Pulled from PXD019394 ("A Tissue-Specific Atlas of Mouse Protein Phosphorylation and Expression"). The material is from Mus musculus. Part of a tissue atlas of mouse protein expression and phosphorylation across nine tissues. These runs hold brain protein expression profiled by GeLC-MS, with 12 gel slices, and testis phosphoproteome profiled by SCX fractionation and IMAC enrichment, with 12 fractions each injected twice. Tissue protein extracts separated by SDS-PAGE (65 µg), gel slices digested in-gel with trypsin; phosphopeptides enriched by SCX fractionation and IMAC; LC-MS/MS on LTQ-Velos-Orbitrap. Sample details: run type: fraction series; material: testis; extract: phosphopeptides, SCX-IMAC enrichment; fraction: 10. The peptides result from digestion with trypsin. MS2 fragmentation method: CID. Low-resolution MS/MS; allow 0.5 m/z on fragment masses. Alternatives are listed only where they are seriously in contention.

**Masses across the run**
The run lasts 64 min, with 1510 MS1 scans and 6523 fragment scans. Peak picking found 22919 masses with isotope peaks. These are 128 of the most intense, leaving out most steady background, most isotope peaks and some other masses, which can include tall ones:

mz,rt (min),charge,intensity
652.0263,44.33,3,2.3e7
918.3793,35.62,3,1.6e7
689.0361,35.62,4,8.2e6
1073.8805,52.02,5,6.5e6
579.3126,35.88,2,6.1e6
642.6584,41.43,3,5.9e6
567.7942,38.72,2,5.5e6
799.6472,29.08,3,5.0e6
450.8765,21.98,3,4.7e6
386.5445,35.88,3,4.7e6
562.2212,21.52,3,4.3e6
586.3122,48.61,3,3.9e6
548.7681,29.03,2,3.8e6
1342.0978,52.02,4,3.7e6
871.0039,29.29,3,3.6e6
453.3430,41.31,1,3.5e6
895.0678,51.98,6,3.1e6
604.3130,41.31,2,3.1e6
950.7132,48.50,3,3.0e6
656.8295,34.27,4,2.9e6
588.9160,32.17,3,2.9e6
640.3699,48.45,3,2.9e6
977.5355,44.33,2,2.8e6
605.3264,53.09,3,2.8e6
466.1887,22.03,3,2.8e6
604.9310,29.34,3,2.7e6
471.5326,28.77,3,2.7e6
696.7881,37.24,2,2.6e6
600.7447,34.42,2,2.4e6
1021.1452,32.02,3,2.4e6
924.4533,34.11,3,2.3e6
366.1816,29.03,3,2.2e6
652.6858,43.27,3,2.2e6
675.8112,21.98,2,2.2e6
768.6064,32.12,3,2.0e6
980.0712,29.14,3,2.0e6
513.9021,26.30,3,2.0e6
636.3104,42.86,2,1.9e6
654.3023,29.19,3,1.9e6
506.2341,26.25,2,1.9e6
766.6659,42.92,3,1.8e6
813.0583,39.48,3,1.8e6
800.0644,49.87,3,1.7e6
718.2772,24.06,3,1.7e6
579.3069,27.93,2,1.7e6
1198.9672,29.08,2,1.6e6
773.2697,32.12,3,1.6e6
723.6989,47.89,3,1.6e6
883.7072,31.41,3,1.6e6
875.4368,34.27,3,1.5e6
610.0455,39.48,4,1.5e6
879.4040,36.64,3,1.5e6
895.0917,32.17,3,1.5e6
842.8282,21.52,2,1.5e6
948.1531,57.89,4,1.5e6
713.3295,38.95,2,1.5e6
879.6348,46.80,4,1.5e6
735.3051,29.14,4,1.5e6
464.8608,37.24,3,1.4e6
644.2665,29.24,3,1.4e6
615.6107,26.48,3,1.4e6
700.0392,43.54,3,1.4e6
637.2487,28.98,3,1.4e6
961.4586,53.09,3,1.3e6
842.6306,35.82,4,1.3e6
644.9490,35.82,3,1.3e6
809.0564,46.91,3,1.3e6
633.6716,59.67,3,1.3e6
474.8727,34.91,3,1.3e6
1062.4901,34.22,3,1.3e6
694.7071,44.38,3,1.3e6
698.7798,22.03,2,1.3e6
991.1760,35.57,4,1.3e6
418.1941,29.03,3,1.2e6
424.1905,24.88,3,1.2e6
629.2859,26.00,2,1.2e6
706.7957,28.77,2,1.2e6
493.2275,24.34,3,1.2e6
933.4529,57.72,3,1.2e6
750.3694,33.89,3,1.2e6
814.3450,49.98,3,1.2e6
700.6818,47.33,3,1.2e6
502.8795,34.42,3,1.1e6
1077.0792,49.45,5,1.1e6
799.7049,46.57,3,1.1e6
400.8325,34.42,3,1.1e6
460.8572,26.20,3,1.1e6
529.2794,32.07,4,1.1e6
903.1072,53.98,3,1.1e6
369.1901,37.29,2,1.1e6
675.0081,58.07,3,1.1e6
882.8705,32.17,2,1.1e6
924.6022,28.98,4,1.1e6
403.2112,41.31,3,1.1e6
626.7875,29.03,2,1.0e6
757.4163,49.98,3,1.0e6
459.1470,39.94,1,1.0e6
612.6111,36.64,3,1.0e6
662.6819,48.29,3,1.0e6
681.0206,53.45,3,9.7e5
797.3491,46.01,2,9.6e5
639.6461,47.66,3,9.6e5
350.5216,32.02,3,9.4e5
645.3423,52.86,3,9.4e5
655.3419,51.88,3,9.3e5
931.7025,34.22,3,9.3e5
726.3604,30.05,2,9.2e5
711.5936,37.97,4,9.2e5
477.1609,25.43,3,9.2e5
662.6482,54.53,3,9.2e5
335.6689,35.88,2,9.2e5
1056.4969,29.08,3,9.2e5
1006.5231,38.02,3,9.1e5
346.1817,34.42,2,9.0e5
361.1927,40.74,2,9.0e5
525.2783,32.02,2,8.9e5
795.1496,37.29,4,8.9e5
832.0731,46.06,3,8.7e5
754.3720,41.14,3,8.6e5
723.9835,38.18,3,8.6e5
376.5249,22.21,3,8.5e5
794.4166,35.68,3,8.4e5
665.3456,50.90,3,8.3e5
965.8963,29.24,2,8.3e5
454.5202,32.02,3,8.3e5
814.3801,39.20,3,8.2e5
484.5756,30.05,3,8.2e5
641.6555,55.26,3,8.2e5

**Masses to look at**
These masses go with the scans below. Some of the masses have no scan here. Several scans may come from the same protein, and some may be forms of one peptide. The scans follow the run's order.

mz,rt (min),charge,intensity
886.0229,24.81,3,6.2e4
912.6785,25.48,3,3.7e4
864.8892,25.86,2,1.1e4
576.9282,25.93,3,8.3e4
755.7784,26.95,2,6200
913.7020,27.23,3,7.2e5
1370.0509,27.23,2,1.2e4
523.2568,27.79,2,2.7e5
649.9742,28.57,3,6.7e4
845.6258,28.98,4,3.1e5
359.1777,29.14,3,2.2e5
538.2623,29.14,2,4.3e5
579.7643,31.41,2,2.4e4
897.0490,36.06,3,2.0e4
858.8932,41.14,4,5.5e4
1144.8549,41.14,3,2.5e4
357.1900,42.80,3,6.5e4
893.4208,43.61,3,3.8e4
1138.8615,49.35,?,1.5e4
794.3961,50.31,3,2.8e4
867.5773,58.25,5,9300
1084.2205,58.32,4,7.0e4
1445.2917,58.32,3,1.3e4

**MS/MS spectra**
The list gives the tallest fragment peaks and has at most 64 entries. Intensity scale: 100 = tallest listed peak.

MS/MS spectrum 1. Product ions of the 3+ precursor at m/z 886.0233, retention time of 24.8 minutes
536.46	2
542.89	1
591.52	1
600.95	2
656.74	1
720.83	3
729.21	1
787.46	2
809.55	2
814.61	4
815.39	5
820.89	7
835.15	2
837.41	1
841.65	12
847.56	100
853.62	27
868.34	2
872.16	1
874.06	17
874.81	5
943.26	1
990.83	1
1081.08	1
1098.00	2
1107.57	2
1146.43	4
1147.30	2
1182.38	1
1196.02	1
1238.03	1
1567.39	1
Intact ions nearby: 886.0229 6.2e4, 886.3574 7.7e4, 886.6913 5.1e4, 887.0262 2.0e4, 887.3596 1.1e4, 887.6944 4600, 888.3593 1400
Proposed peptides:
* ETNVS[Phospho]KEDTDQEEKAS[Phospho]NEDVTK | 0.65
* ET[Phospho]NVSKEDTDQEEKAS[Phospho]NEDVTK | 0.10
* ETNVS[Phospho]KEDTDQEEKASNEDVT[Phospho]K | 0.10
Source protein: PC4 and SFRS1-interacting protein (Psip1, Q99JF8)
Annotated peaks for the leading candidate: 809.55 y20 3+ | 868.34 b7 | 1146.43 b19-H2O 2+ | 853.62 precursor-H3PO4 3+

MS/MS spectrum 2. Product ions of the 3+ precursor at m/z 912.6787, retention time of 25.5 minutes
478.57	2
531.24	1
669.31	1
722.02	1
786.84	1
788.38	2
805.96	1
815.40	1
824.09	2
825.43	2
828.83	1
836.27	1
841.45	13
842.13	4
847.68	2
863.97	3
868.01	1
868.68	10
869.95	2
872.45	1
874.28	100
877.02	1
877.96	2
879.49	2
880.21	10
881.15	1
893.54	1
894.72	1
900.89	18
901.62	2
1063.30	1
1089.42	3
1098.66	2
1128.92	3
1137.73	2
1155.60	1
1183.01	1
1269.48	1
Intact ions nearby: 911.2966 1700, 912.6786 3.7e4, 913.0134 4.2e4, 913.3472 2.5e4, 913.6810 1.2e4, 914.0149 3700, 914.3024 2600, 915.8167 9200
Proposed peptides:
* ET[Phospho]NVS[Phospho]KEDTDQEEKAS[Phospho]NEDVTK | 0.30
* ET[Phospho]NVS[Phospho]KEDTDQEEKASNEDVT[Phospho]K | 0.10
Source protein: PC4 and SFRS1-interacting protein (Psip1, Q99JF8), if the peptide is right
Annotated peaks for the leading candidate: 1137.73 b18 2+ | 1128.92 b18-H2O 2+ | 880.21 precursor-H3PO4 3+

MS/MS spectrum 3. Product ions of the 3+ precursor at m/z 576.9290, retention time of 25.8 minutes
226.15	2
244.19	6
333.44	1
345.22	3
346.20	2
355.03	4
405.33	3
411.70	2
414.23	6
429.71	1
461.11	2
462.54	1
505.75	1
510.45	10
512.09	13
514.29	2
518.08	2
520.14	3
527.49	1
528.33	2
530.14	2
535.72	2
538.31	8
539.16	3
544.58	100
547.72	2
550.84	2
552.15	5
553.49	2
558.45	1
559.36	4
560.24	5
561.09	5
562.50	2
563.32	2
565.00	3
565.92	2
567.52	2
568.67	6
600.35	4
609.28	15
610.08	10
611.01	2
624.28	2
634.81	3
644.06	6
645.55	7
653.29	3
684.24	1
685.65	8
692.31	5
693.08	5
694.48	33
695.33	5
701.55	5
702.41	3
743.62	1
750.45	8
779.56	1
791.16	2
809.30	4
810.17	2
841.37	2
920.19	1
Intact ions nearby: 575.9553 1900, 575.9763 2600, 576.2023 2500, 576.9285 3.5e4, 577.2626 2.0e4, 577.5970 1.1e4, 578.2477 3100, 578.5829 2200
Proposed peptides:
* TKDS[Phospho]PTPLGGGRAS[Phospho]PK | 0.95
Source protein: RIMS-binding protein 3 (Rimbp3, Q3V0F0)
Annotated peaks: 244.19 y2 | 809.30 y8 | 405.33 y8 2+ | 510.45 y10 2+ | 750.45 y14 2+ | 345.22 b3 | 512.09 b4 | 644.06 y13-H3PO4 2+ | 701.55 y14-H3PO4 2+ | 414.23 b4-H3PO4 | 692.31 b6-H2O | 411.70 b8-H3PO4 2+ | 694.48 b14-H3PO4 2+ | 609.28 b5 or y12 2+ | 544.58 precursor-H3PO4 3+ | 810.17 y8 isotope

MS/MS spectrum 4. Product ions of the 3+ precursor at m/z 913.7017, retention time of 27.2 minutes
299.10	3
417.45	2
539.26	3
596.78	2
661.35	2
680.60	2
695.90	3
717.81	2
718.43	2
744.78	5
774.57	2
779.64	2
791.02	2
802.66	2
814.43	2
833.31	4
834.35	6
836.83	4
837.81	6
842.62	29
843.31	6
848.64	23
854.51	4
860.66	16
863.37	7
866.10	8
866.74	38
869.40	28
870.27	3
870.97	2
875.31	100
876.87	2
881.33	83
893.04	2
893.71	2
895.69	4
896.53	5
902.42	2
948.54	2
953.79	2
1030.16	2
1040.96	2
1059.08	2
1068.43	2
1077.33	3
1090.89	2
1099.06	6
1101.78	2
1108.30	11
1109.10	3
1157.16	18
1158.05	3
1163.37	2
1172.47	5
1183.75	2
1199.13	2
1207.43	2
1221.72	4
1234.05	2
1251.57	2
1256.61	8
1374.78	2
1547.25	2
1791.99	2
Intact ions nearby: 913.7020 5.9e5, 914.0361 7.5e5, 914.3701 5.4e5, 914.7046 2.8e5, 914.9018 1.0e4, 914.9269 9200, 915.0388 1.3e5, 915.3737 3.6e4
Proposed peptides:
* NLAKPGVTSTS[Phospho]DS[Phospho]EDEDDQEGEKK | 0.40
* NLAKPGVTS[Phospho]TSDS[Phospho]EDEDDQEGEKK | 0.30
* NLAKPGVT[Phospho]STSDS[Phospho]EDEDDQEGEKK | 0.20
* NLAKPGVTST[Phospho]SDS[Phospho]EDEDDQEGEKK | 0.05
Source protein: PC4 and SFRS1-interacting protein (Psip1, Q99JF8)
Annotated peaks for the leading candidate: 718.43 y6 | 833.31 y7 | 1077.33 y9 | 539.26 y9 2+ | 596.78 y10 2+ | 744.78 y12 2+ | 802.66 y13 2+ | 1157.16 y20 2+ | 1256.61 y22 2+ | 299.10 b3 | 1251.57 b12 | 896.53 b16 2+ | 953.79 b17 2+ | 695.90 y12-H3PO4 2+ | 836.83 y14-H3PO4 2+ | 876.87 y14-H2O 2+ | 1108.30 y19 2+ or y20-H3PO4 2+ | 881.33 precursor-H3PO4 3+

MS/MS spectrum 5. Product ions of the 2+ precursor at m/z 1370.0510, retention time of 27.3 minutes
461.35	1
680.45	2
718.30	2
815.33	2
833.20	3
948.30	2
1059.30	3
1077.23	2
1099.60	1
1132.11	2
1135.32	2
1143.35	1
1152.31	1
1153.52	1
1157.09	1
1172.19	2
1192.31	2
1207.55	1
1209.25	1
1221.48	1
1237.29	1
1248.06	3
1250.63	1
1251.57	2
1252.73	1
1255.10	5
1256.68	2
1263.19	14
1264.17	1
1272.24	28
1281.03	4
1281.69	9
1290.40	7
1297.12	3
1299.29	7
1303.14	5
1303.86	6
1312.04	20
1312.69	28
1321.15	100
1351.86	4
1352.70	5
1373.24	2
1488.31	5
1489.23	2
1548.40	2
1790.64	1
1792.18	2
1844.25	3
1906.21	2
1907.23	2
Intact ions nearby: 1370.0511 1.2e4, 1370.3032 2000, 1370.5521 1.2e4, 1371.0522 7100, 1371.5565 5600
Proposed peptides:
* NLAKPGVTS[Phospho]TSDS[Phospho]EDEDDQEGEKK | 0.40
* NLAKPGVTSTS[Phospho]DS[Phospho]EDEDDQEGEKK | 0.25
* NLAKPGVT[Phospho]STSDS[Phospho]EDEDDQEGEKK | 0.15
* NLAKPGVTST[Phospho]SDS[Phospho]EDEDDQEGEKK | 0.15
Source protein: PC4 and SFRS1-interacting protein (Psip1, Q99JF8)
Annotated peaks for the leading candidate: 718.30 y6 | 833.20 y7 | 1192.31 y10 | 1488.31 y12 | 1312.69 y23 2+ | 1251.57 b12 | 1297.12 b23 2+ | 1172.19 y21-H3PO4 2+ | 1303.86 y23-H2O 2+ | 1153.52 b12-H3PO4 | 1321.15 precursor-H3PO4 2+ | 1252.73 b12 isotope | 1489.23 y12 isotope

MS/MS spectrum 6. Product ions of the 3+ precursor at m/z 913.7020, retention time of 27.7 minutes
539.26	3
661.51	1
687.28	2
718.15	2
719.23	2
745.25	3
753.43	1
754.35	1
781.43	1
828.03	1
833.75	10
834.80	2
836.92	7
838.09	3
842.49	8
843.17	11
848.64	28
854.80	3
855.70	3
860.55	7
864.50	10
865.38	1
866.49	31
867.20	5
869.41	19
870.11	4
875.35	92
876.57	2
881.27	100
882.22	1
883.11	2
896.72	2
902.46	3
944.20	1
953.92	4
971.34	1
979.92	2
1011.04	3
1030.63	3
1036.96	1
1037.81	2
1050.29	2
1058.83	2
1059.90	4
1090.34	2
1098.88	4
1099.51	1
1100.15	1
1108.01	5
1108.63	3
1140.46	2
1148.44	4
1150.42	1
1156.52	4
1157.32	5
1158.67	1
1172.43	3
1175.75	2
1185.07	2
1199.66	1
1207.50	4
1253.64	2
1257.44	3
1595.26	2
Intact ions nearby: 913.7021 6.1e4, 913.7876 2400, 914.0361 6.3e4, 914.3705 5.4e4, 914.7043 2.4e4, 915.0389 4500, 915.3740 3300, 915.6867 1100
Proposed peptides:
* NLAKPGVTSTS[Phospho]DS[Phospho]EDEDDQEGEKK | 0.40
* NLAKPGVTS[Phospho]TSDS[Phospho]EDEDDQEGEKK | 0.30
* NLAKPGVTS[Phospho]TS[Phospho]DSEDEDDQEGEKK | 0.10
* NLAKPGVTST[Phospho]SDS[Phospho]EDEDDQEGEKK | 0.05
Source protein: PC4 and SFRS1-interacting protein (Psip1, Q99JF8)
Annotated peaks for the leading candidate: 539.26 y9 2+ | 1030.63 y17 2+ | 953.92 b17 2+ | 836.92 y14-H3PO4 2+ | 1108.01 y20-H3PO4 2+ | 1207.50 y22-H3PO4 2+ | 843.17 y23-H3PO4 3+ | 881.27 precursor-H3PO4 3+

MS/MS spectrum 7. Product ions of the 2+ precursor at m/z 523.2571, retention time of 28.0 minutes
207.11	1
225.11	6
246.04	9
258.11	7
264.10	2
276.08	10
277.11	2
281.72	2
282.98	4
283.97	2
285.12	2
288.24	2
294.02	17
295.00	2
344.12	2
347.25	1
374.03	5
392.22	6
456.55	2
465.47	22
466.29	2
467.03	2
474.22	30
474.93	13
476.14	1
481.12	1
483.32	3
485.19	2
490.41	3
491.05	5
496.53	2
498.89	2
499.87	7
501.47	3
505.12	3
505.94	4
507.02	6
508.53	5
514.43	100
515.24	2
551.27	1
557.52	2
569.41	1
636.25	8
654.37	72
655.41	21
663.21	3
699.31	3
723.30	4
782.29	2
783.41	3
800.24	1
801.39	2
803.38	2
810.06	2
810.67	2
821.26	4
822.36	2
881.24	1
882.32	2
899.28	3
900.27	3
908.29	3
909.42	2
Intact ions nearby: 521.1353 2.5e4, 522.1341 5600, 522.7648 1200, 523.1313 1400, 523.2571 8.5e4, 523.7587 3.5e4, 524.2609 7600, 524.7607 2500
Proposed peptides:
* HSS[Phospho]PPLTVK | 0.98
Source protein: Terf1 (TRF1)-interacting nuclear factor 2 (Tinf2, A0A2I3BRL3)
Annotated peaks: 246.04 y2 | 654.37 y6 | 821.26 y7 | 908.29 y8 | 225.11 b2 | 392.22 b3 | 699.31 b6 | 899.28 b8 | 636.25 y6-H2O | 723.30 y7-H3PO4 | 294.02 b3-H3PO4 | 374.03 b3-H2O | 782.29 b7-H2O | 801.39 b8-H3PO4 | 474.22 precursor-H3PO4 2+ | 514.43 precursor-H2O 2+ | 655.41 y6 isotope | 822.36 y7 isotope

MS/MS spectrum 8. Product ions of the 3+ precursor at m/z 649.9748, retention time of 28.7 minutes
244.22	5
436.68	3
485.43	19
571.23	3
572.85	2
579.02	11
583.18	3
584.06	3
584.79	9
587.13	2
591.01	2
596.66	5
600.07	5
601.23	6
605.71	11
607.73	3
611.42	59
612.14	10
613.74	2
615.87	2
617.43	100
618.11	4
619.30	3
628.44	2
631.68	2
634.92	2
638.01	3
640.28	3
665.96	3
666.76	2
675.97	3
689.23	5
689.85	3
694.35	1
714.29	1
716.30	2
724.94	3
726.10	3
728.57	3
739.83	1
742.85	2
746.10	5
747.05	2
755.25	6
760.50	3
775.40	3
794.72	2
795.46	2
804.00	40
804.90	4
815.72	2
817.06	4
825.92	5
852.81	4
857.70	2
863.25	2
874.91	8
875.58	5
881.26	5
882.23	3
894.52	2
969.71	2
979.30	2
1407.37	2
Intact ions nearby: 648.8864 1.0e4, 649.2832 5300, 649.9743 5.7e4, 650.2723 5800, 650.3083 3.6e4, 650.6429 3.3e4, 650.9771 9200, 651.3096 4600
Proposed peptides:
* AKTQAAGPSS[Phospho]PPRPPT[Phospho]PK | 0.75
* AKTQAAGPS[Phospho]SPPRPPT[Phospho]PK | 0.20
Source protein: DNA repair protein XRCC1 (Xrcc1, Q60596)
Annotated peaks for the leading candidate: 244.22 y2 | 485.43 y8 2+ | 689.23 y12 2+ | 724.94 y13 2+ | 760.50 y14 2+ | 874.91 y16 2+ | 571.23 b6 | 628.44 b7 | 640.28 y12-H3PO4 2+ | 675.97 y13-H3PO4 2+ | 825.92 y16-H3PO4 2+ | 611.42 b7-NH3 | 804.00 b16-H3PO4 2+ | 612.14 y10 2+ or y11-H3PO4 2+ | 617.43 precursor-H3PO4 3+

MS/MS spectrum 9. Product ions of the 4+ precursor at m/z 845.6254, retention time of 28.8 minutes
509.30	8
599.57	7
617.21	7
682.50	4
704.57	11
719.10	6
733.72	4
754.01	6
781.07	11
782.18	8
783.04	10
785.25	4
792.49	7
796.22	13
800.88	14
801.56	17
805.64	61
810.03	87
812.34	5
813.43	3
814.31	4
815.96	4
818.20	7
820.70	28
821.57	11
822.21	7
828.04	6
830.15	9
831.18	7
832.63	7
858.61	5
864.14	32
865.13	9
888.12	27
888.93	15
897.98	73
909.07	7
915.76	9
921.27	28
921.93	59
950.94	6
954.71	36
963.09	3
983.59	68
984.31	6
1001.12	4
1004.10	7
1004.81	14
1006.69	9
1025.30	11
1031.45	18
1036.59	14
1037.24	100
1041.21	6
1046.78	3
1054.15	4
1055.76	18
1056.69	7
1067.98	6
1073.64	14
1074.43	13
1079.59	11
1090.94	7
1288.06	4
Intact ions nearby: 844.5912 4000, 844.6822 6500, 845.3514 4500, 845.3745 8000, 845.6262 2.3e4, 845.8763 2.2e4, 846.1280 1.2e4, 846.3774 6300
Proposed peptides:
* AAQC[Carbamidomethyl]SVATGASGHAPAS[Phospho]PDAQSSENQATHPPPAK at M+1 | 0.85
Source protein: Potassium channel tetramerisation domain containing 18 (Kctd18, E0CZ26)
Annotated peaks: 509.30 y5 | 682.50 y13 2+ | 888.12 y17 2+ | 1055.76 y20 2+ | 1090.94 y21 2+ | 864.14 y26 3+ | 897.98 y27 3+ | 954.71 y29 3+ | 983.59 y30 3+ | 1037.24 y31 3+ | 1079.59 y32 3+ | 617.21 b6 | 909.07 b19 2+ | 754.01 b17-H3PO4 2+ | 1006.69 y20-H3PO4 2+ or y19 2+

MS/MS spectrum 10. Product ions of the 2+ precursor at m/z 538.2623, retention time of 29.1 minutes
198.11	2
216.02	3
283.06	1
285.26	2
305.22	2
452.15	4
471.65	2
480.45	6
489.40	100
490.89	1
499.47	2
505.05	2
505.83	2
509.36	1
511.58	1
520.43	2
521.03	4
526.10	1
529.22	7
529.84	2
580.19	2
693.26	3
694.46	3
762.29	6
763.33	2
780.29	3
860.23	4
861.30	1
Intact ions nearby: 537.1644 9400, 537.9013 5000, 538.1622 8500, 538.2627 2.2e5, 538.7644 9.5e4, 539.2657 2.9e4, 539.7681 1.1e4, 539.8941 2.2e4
Proposed peptides:
* SKS[Phospho]LQFTGK | 0.55
* S[Phospho]KSLQFTGK | 0.45
Source protein: SUN domain-containing ossification factor (Suco, Q8C341)
Annotated peaks for the leading candidate: 452.15 y4 | 580.19 y5 | 693.26 y6 | 860.23 y7 | 216.02 b2 | 762.29 y7-H3PO4 | 526.10 b5-H3PO4 | 489.40 precursor-H3PO4 2+ | 529.22 precursor-H2O 2+ | 763.33 y7-H3PO4 isotope | 861.30 y7 isotope

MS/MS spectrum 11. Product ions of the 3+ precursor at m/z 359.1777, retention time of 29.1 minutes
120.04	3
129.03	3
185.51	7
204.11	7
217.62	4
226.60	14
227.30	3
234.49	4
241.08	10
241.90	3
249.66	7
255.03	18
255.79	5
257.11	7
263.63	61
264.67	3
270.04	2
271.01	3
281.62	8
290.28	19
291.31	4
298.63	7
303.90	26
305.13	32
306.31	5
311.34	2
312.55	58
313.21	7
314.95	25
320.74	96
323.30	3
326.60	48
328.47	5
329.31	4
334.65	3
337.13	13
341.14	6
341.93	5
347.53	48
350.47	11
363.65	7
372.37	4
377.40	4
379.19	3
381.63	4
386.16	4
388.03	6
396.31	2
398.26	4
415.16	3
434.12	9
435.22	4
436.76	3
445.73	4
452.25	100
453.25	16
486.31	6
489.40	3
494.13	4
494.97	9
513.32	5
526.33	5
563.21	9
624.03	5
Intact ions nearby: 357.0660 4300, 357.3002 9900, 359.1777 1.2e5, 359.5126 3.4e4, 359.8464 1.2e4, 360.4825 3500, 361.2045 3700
Proposed peptides:
* SKS[Phospho]LQFTGK | 0.80
* S[Phospho]KSLQFTGK | 0.20
Source protein: SUN domain-containing ossification factor (Suco, Q8C341)
Annotated peaks for the leading candidate: 204.11 y2 | 305.13 y3 | 452.25 y4 | 226.60 y4 2+ | 347.53 y6 2+ | 494.97 y8 2+ | 312.55 b5 2+ | 563.21 y5-NH3 | 398.26 b4-H3PO4 | 526.33 b5-H3PO4 | 263.63 b5-H3PO4 2+ | 303.90 b5-H2O 2+ | 337.13 b6-H3PO4 2+ | 326.60 precursor-H3PO4 3+ | 120.04 immonium F | 453.25 y4 isotope

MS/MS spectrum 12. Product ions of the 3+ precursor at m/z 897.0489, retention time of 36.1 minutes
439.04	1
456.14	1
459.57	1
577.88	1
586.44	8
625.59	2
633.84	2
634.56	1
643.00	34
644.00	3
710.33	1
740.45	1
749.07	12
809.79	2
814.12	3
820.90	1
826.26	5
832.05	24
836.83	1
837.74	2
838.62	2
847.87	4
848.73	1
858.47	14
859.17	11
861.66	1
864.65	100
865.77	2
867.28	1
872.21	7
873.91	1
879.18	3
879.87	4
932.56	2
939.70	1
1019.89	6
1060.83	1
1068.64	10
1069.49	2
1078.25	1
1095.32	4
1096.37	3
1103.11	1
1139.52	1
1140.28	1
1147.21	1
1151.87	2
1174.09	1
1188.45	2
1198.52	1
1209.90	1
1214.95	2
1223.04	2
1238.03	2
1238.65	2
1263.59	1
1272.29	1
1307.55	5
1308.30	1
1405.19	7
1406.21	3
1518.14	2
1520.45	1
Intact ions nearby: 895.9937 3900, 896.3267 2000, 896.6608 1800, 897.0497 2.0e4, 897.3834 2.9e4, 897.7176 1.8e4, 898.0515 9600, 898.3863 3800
Proposed peptides:
* SKGNS[Phospho]PSC[Carbamidomethyl]QS[Phospho]PDLPGINRGEETAK | 0.80
* SKGNS[Phospho]PS[Phospho]C[Carbamidomethyl]QSPDLPGINRGEETAK | 0.15
Source protein: Zinc finger protein 106 (Znf106, O88466)
Annotated peaks for the leading candidate: 586.44 y11 2+ | 643.00 y12 2+ | 749.07 y14 2+ | 832.05 y15 2+ | 1068.64 y19 2+ | 1095.32 b10-H3PO4 | 1307.55 b12-H3PO4 | 864.65 precursor-H3PO4 3+ | 1096.37 b10-H3PO4 isotope

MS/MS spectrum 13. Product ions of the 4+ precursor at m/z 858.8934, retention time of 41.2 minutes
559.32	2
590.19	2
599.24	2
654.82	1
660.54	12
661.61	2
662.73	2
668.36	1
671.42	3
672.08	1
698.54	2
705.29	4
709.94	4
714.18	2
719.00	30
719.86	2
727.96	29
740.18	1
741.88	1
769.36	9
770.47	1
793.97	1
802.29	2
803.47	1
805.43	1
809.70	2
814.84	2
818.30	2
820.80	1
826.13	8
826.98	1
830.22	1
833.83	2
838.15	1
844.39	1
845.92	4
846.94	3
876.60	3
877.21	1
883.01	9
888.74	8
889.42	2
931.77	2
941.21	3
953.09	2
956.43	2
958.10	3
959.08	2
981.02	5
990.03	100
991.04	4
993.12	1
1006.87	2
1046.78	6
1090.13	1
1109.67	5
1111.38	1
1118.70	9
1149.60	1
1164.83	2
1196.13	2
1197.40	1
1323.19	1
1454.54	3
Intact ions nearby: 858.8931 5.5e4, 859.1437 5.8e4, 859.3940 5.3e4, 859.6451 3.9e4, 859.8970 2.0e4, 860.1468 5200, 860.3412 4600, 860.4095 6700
Proposed peptides:
* DRGETPLPDSEGSIPTS[Phospho]PEAEEKQPMGEIQK | 0.85
* DRGETPLPDSEGSIPT[Phospho]SPEAEEKQPMGEIQK | 0.05
Source protein: Dynein axonemal assembly factor 1 (Dnaaf1, Q9D2H9)
Annotated peaks for the leading candidate: 705.29 y6 | 802.29 y7 | 990.03 y17 2+ | 660.54 y17 3+ | 1118.70 y20 2+ | 888.74 y24 3+ | 769.36 b7 | 671.42 b13 2+ | 1454.54 b14 | 727.96 b14 2+ | 981.02 y17-H2O 2+ | 719.00 b14-H2O 2+ | 883.01 y24-H2O 3+ or y24-NH3 3+ | 770.47 b7 isotope | 803.47 y7 isotope

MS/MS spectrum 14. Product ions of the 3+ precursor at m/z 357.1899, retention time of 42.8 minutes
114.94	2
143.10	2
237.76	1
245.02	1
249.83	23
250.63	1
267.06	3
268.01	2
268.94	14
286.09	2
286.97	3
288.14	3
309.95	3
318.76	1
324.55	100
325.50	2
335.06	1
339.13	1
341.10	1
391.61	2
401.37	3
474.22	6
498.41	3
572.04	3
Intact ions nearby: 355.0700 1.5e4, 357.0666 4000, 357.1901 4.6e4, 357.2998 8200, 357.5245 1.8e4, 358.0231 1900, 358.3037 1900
Proposed peptides:
* RTS[Phospho]FPLIR | 0.55
* RT[Phospho]SFPLIR | 0.35
Source protein: SUN domain-containing ossification factor (Suco, Q8C341)
Annotated peaks for the leading candidate: 288.14 y2 | 401.37 y3 | 498.41 y4 | 249.83 y4 2+ | 572.04 b4 | 286.97 b4 2+ | 391.61 b6 2+ | 474.22 b4-H3PO4 | 324.55 precursor-H3PO4 3+

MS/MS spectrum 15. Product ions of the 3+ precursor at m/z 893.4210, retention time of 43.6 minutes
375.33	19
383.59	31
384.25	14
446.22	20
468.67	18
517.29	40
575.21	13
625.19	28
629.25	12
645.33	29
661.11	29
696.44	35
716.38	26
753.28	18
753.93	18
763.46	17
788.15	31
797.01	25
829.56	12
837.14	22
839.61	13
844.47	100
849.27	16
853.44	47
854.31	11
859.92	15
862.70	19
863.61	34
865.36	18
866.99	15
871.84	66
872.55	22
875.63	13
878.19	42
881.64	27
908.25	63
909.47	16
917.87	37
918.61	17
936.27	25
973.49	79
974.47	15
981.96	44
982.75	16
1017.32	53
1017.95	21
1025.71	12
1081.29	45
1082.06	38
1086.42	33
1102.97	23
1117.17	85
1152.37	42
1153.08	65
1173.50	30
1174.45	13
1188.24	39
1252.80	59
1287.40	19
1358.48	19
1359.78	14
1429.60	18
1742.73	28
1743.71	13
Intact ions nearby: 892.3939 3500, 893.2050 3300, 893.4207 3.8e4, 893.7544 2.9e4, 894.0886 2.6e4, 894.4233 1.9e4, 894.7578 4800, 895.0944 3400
Proposed peptides:
* M[Oxidation]AE[Dehydrated]IGEHVAPSEAANSLEQAQAAAER | 0.65
* M[Oxidation]AEIGE[Dehydrated]HVAPSEAANSLEQAQAAAER | 0.20
Source protein: Multifunctional protein CAD (Cad, B2RQC6)
Annotated peaks for the leading candidate: 375.33 y3 | 446.22 y4 | 517.29 y5 | 645.33 y6 | 716.38 y7 | 844.47 y8 | 973.49 y9 | 1086.42 y10 | 1173.50 y11 | 1429.60 y14 | 1742.73 y17 | 871.84 y17 2+ | 1025.71 y20 2+ | 629.25 b6 | 383.59 b7 2+ | 865.36 b8 | 468.67 b9 2+ | 625.19 b12 2+ | 661.11 b13 2+ | 696.44 b14 2+ | 753.28 b15 2+ | 797.01 b16 2+ | 853.44 b17 2+ | 917.87 b18 2+ | 981.96 b19 2+ | 1017.32 b20 2+ | 1117.17 b22 2+ | 1152.37 b23 2+ | 1188.24 b24 2+ | 1252.80 b25 2+ | 1081.29 b21 2+ or y21-H2O 2+ | 974.47 y9 isotope | 1174.45 y11 isotope | 1743.71 y17 isotope

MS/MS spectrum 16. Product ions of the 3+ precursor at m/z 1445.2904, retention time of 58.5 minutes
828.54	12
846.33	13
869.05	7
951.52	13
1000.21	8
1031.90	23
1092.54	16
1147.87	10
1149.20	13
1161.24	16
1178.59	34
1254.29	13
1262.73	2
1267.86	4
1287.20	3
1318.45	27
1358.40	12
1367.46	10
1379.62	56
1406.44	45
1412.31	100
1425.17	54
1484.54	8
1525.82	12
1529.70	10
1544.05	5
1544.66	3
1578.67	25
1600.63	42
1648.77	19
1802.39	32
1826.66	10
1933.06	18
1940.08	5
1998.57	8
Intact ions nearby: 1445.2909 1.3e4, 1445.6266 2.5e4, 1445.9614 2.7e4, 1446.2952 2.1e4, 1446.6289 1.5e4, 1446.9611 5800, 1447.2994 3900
Proposed peptides:
* YLPLNTALYEPPLDPELPALDS[Phospho]DGDS[Phospho]DDGEDGGGDEKRK | 0.90
Source protein: PHD finger protein 10 (Phf10, Q9D8M7)
Annotated peaks: 846.33 y8 | 1262.73 y12 | 1544.66 y14 | 1998.57 y18 | 1000.21 y18 2+ | 1254.29 y23 2+ | 1367.46 y25 2+ | 1425.17 y26 2+ | 1578.67 y29 2+ | 1178.59 b10 | 1600.63 b14 | 1826.66 b16 | 1940.08 b17 | 1318.45 y25-H3PO4 2+ | 1529.70 y29-H3PO4 2+ | 1149.20 y21 2+ or y22-H3PO4 2+ | 1358.40 y25-H2O 2+ or y38-H3PO4 3+ | 1412.31 precursor-H3PO4 3+

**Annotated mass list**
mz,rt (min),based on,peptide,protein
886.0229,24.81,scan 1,ETNVS[Phospho]KEDTDQEEKAS[Phospho]NEDVTK (site uncertain),Psip1
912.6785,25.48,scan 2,ET[Phospho]NVS[Phospho]KEDTDQEEKAS[Phospho]NEDVTK (only a guess),"Psip1, if the peptide is right"
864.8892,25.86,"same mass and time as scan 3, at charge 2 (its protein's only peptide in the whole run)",TKDS[Phospho]PTPLGGGRAS[Phospho]PK,Rimbp3 (rests on one peptide)
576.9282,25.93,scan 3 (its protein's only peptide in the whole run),TKDS[Phospho]PTPLGGGRAS[Phospho]PK,Rimbp3 (rests on one peptide)
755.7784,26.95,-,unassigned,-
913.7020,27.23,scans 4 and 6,NLAKPGVTSTS[Phospho]DS[Phospho]EDEDDQEGEKK (site uncertain),Psip1
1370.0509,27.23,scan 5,NLAKPGVTS[Phospho]TSDS[Phospho]EDEDDQEGEKK (site uncertain),Psip1
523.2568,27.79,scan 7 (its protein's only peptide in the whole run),HSS[Phospho]PPLTVK,Tinf2 (rests on one peptide)
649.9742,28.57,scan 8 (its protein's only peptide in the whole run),AKTQAAGPSS[Phospho]PPRPPT[Phospho]PK (site uncertain),Xrcc1 (rests on one peptide)
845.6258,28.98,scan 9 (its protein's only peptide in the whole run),AAQC[Carbamidomethyl]SVATGASGHAPAS[Phospho]PDAQSSENQATHPPPAK at M+1,Kctd18 (rests on one peptide)
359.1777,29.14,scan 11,SKS[Phospho]LQFTGK (site uncertain),Suco
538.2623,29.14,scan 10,SKS[Phospho]LQFTGK (site uncertain),Suco
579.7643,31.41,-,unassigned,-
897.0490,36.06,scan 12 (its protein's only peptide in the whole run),SKGNS[Phospho]PSC[Carbamidomethyl]QS[Phospho]PDLPGINRGEETAK (site uncertain),Znf106 (rests on one peptide)
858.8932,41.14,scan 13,DRGETPLPDSEGSIPTS[Phospho]PEAEEKQPMGEIQK (site uncertain),Dnaaf1
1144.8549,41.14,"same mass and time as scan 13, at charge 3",DRGETPLPDSEGSIPTS[Phospho]PEAEEKQPMGEIQK (site uncertain),Dnaaf1
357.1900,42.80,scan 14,RTS[Phospho]FPLIR (site uncertain),Suco
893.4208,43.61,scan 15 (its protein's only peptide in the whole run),M[Oxidation]AE[Dehydrated]IGEHVAPSEAANSLEQAQAAAER (site uncertain),Cad (rests on one peptide)
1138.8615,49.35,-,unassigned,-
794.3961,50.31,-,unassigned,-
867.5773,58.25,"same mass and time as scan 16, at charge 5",YLPLNTALYEPPLDPELPALDS[Phospho]DGDS[Phospho]DDGEDGGGDEKRK,Phf10
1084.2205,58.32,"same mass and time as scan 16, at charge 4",YLPLNTALYEPPLDPELPALDS[Phospho]DGDS[Phospho]DDGEDGGGDEKRK,Phf10
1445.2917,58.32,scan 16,YLPLNTALYEPPLDPELPALDS[Phospho]DGDS[Phospho]DDGEDGGGDEKRK,Phf10

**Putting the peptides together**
- Scans 1, 4, 5 and 6: 2 peptides of PC4 and SFRS1-interacting protein (Psip1, Q99JF8). These scans cover residues 114-135 and 262-285 of its 528 residues. Scan 2 may belong here too.
- Scans 10, 11 and 14: 2 peptides of SUN domain-containing ossification factor (Suco, Q8C341). These scans cover residues 1067-1083 of its 1250 residues.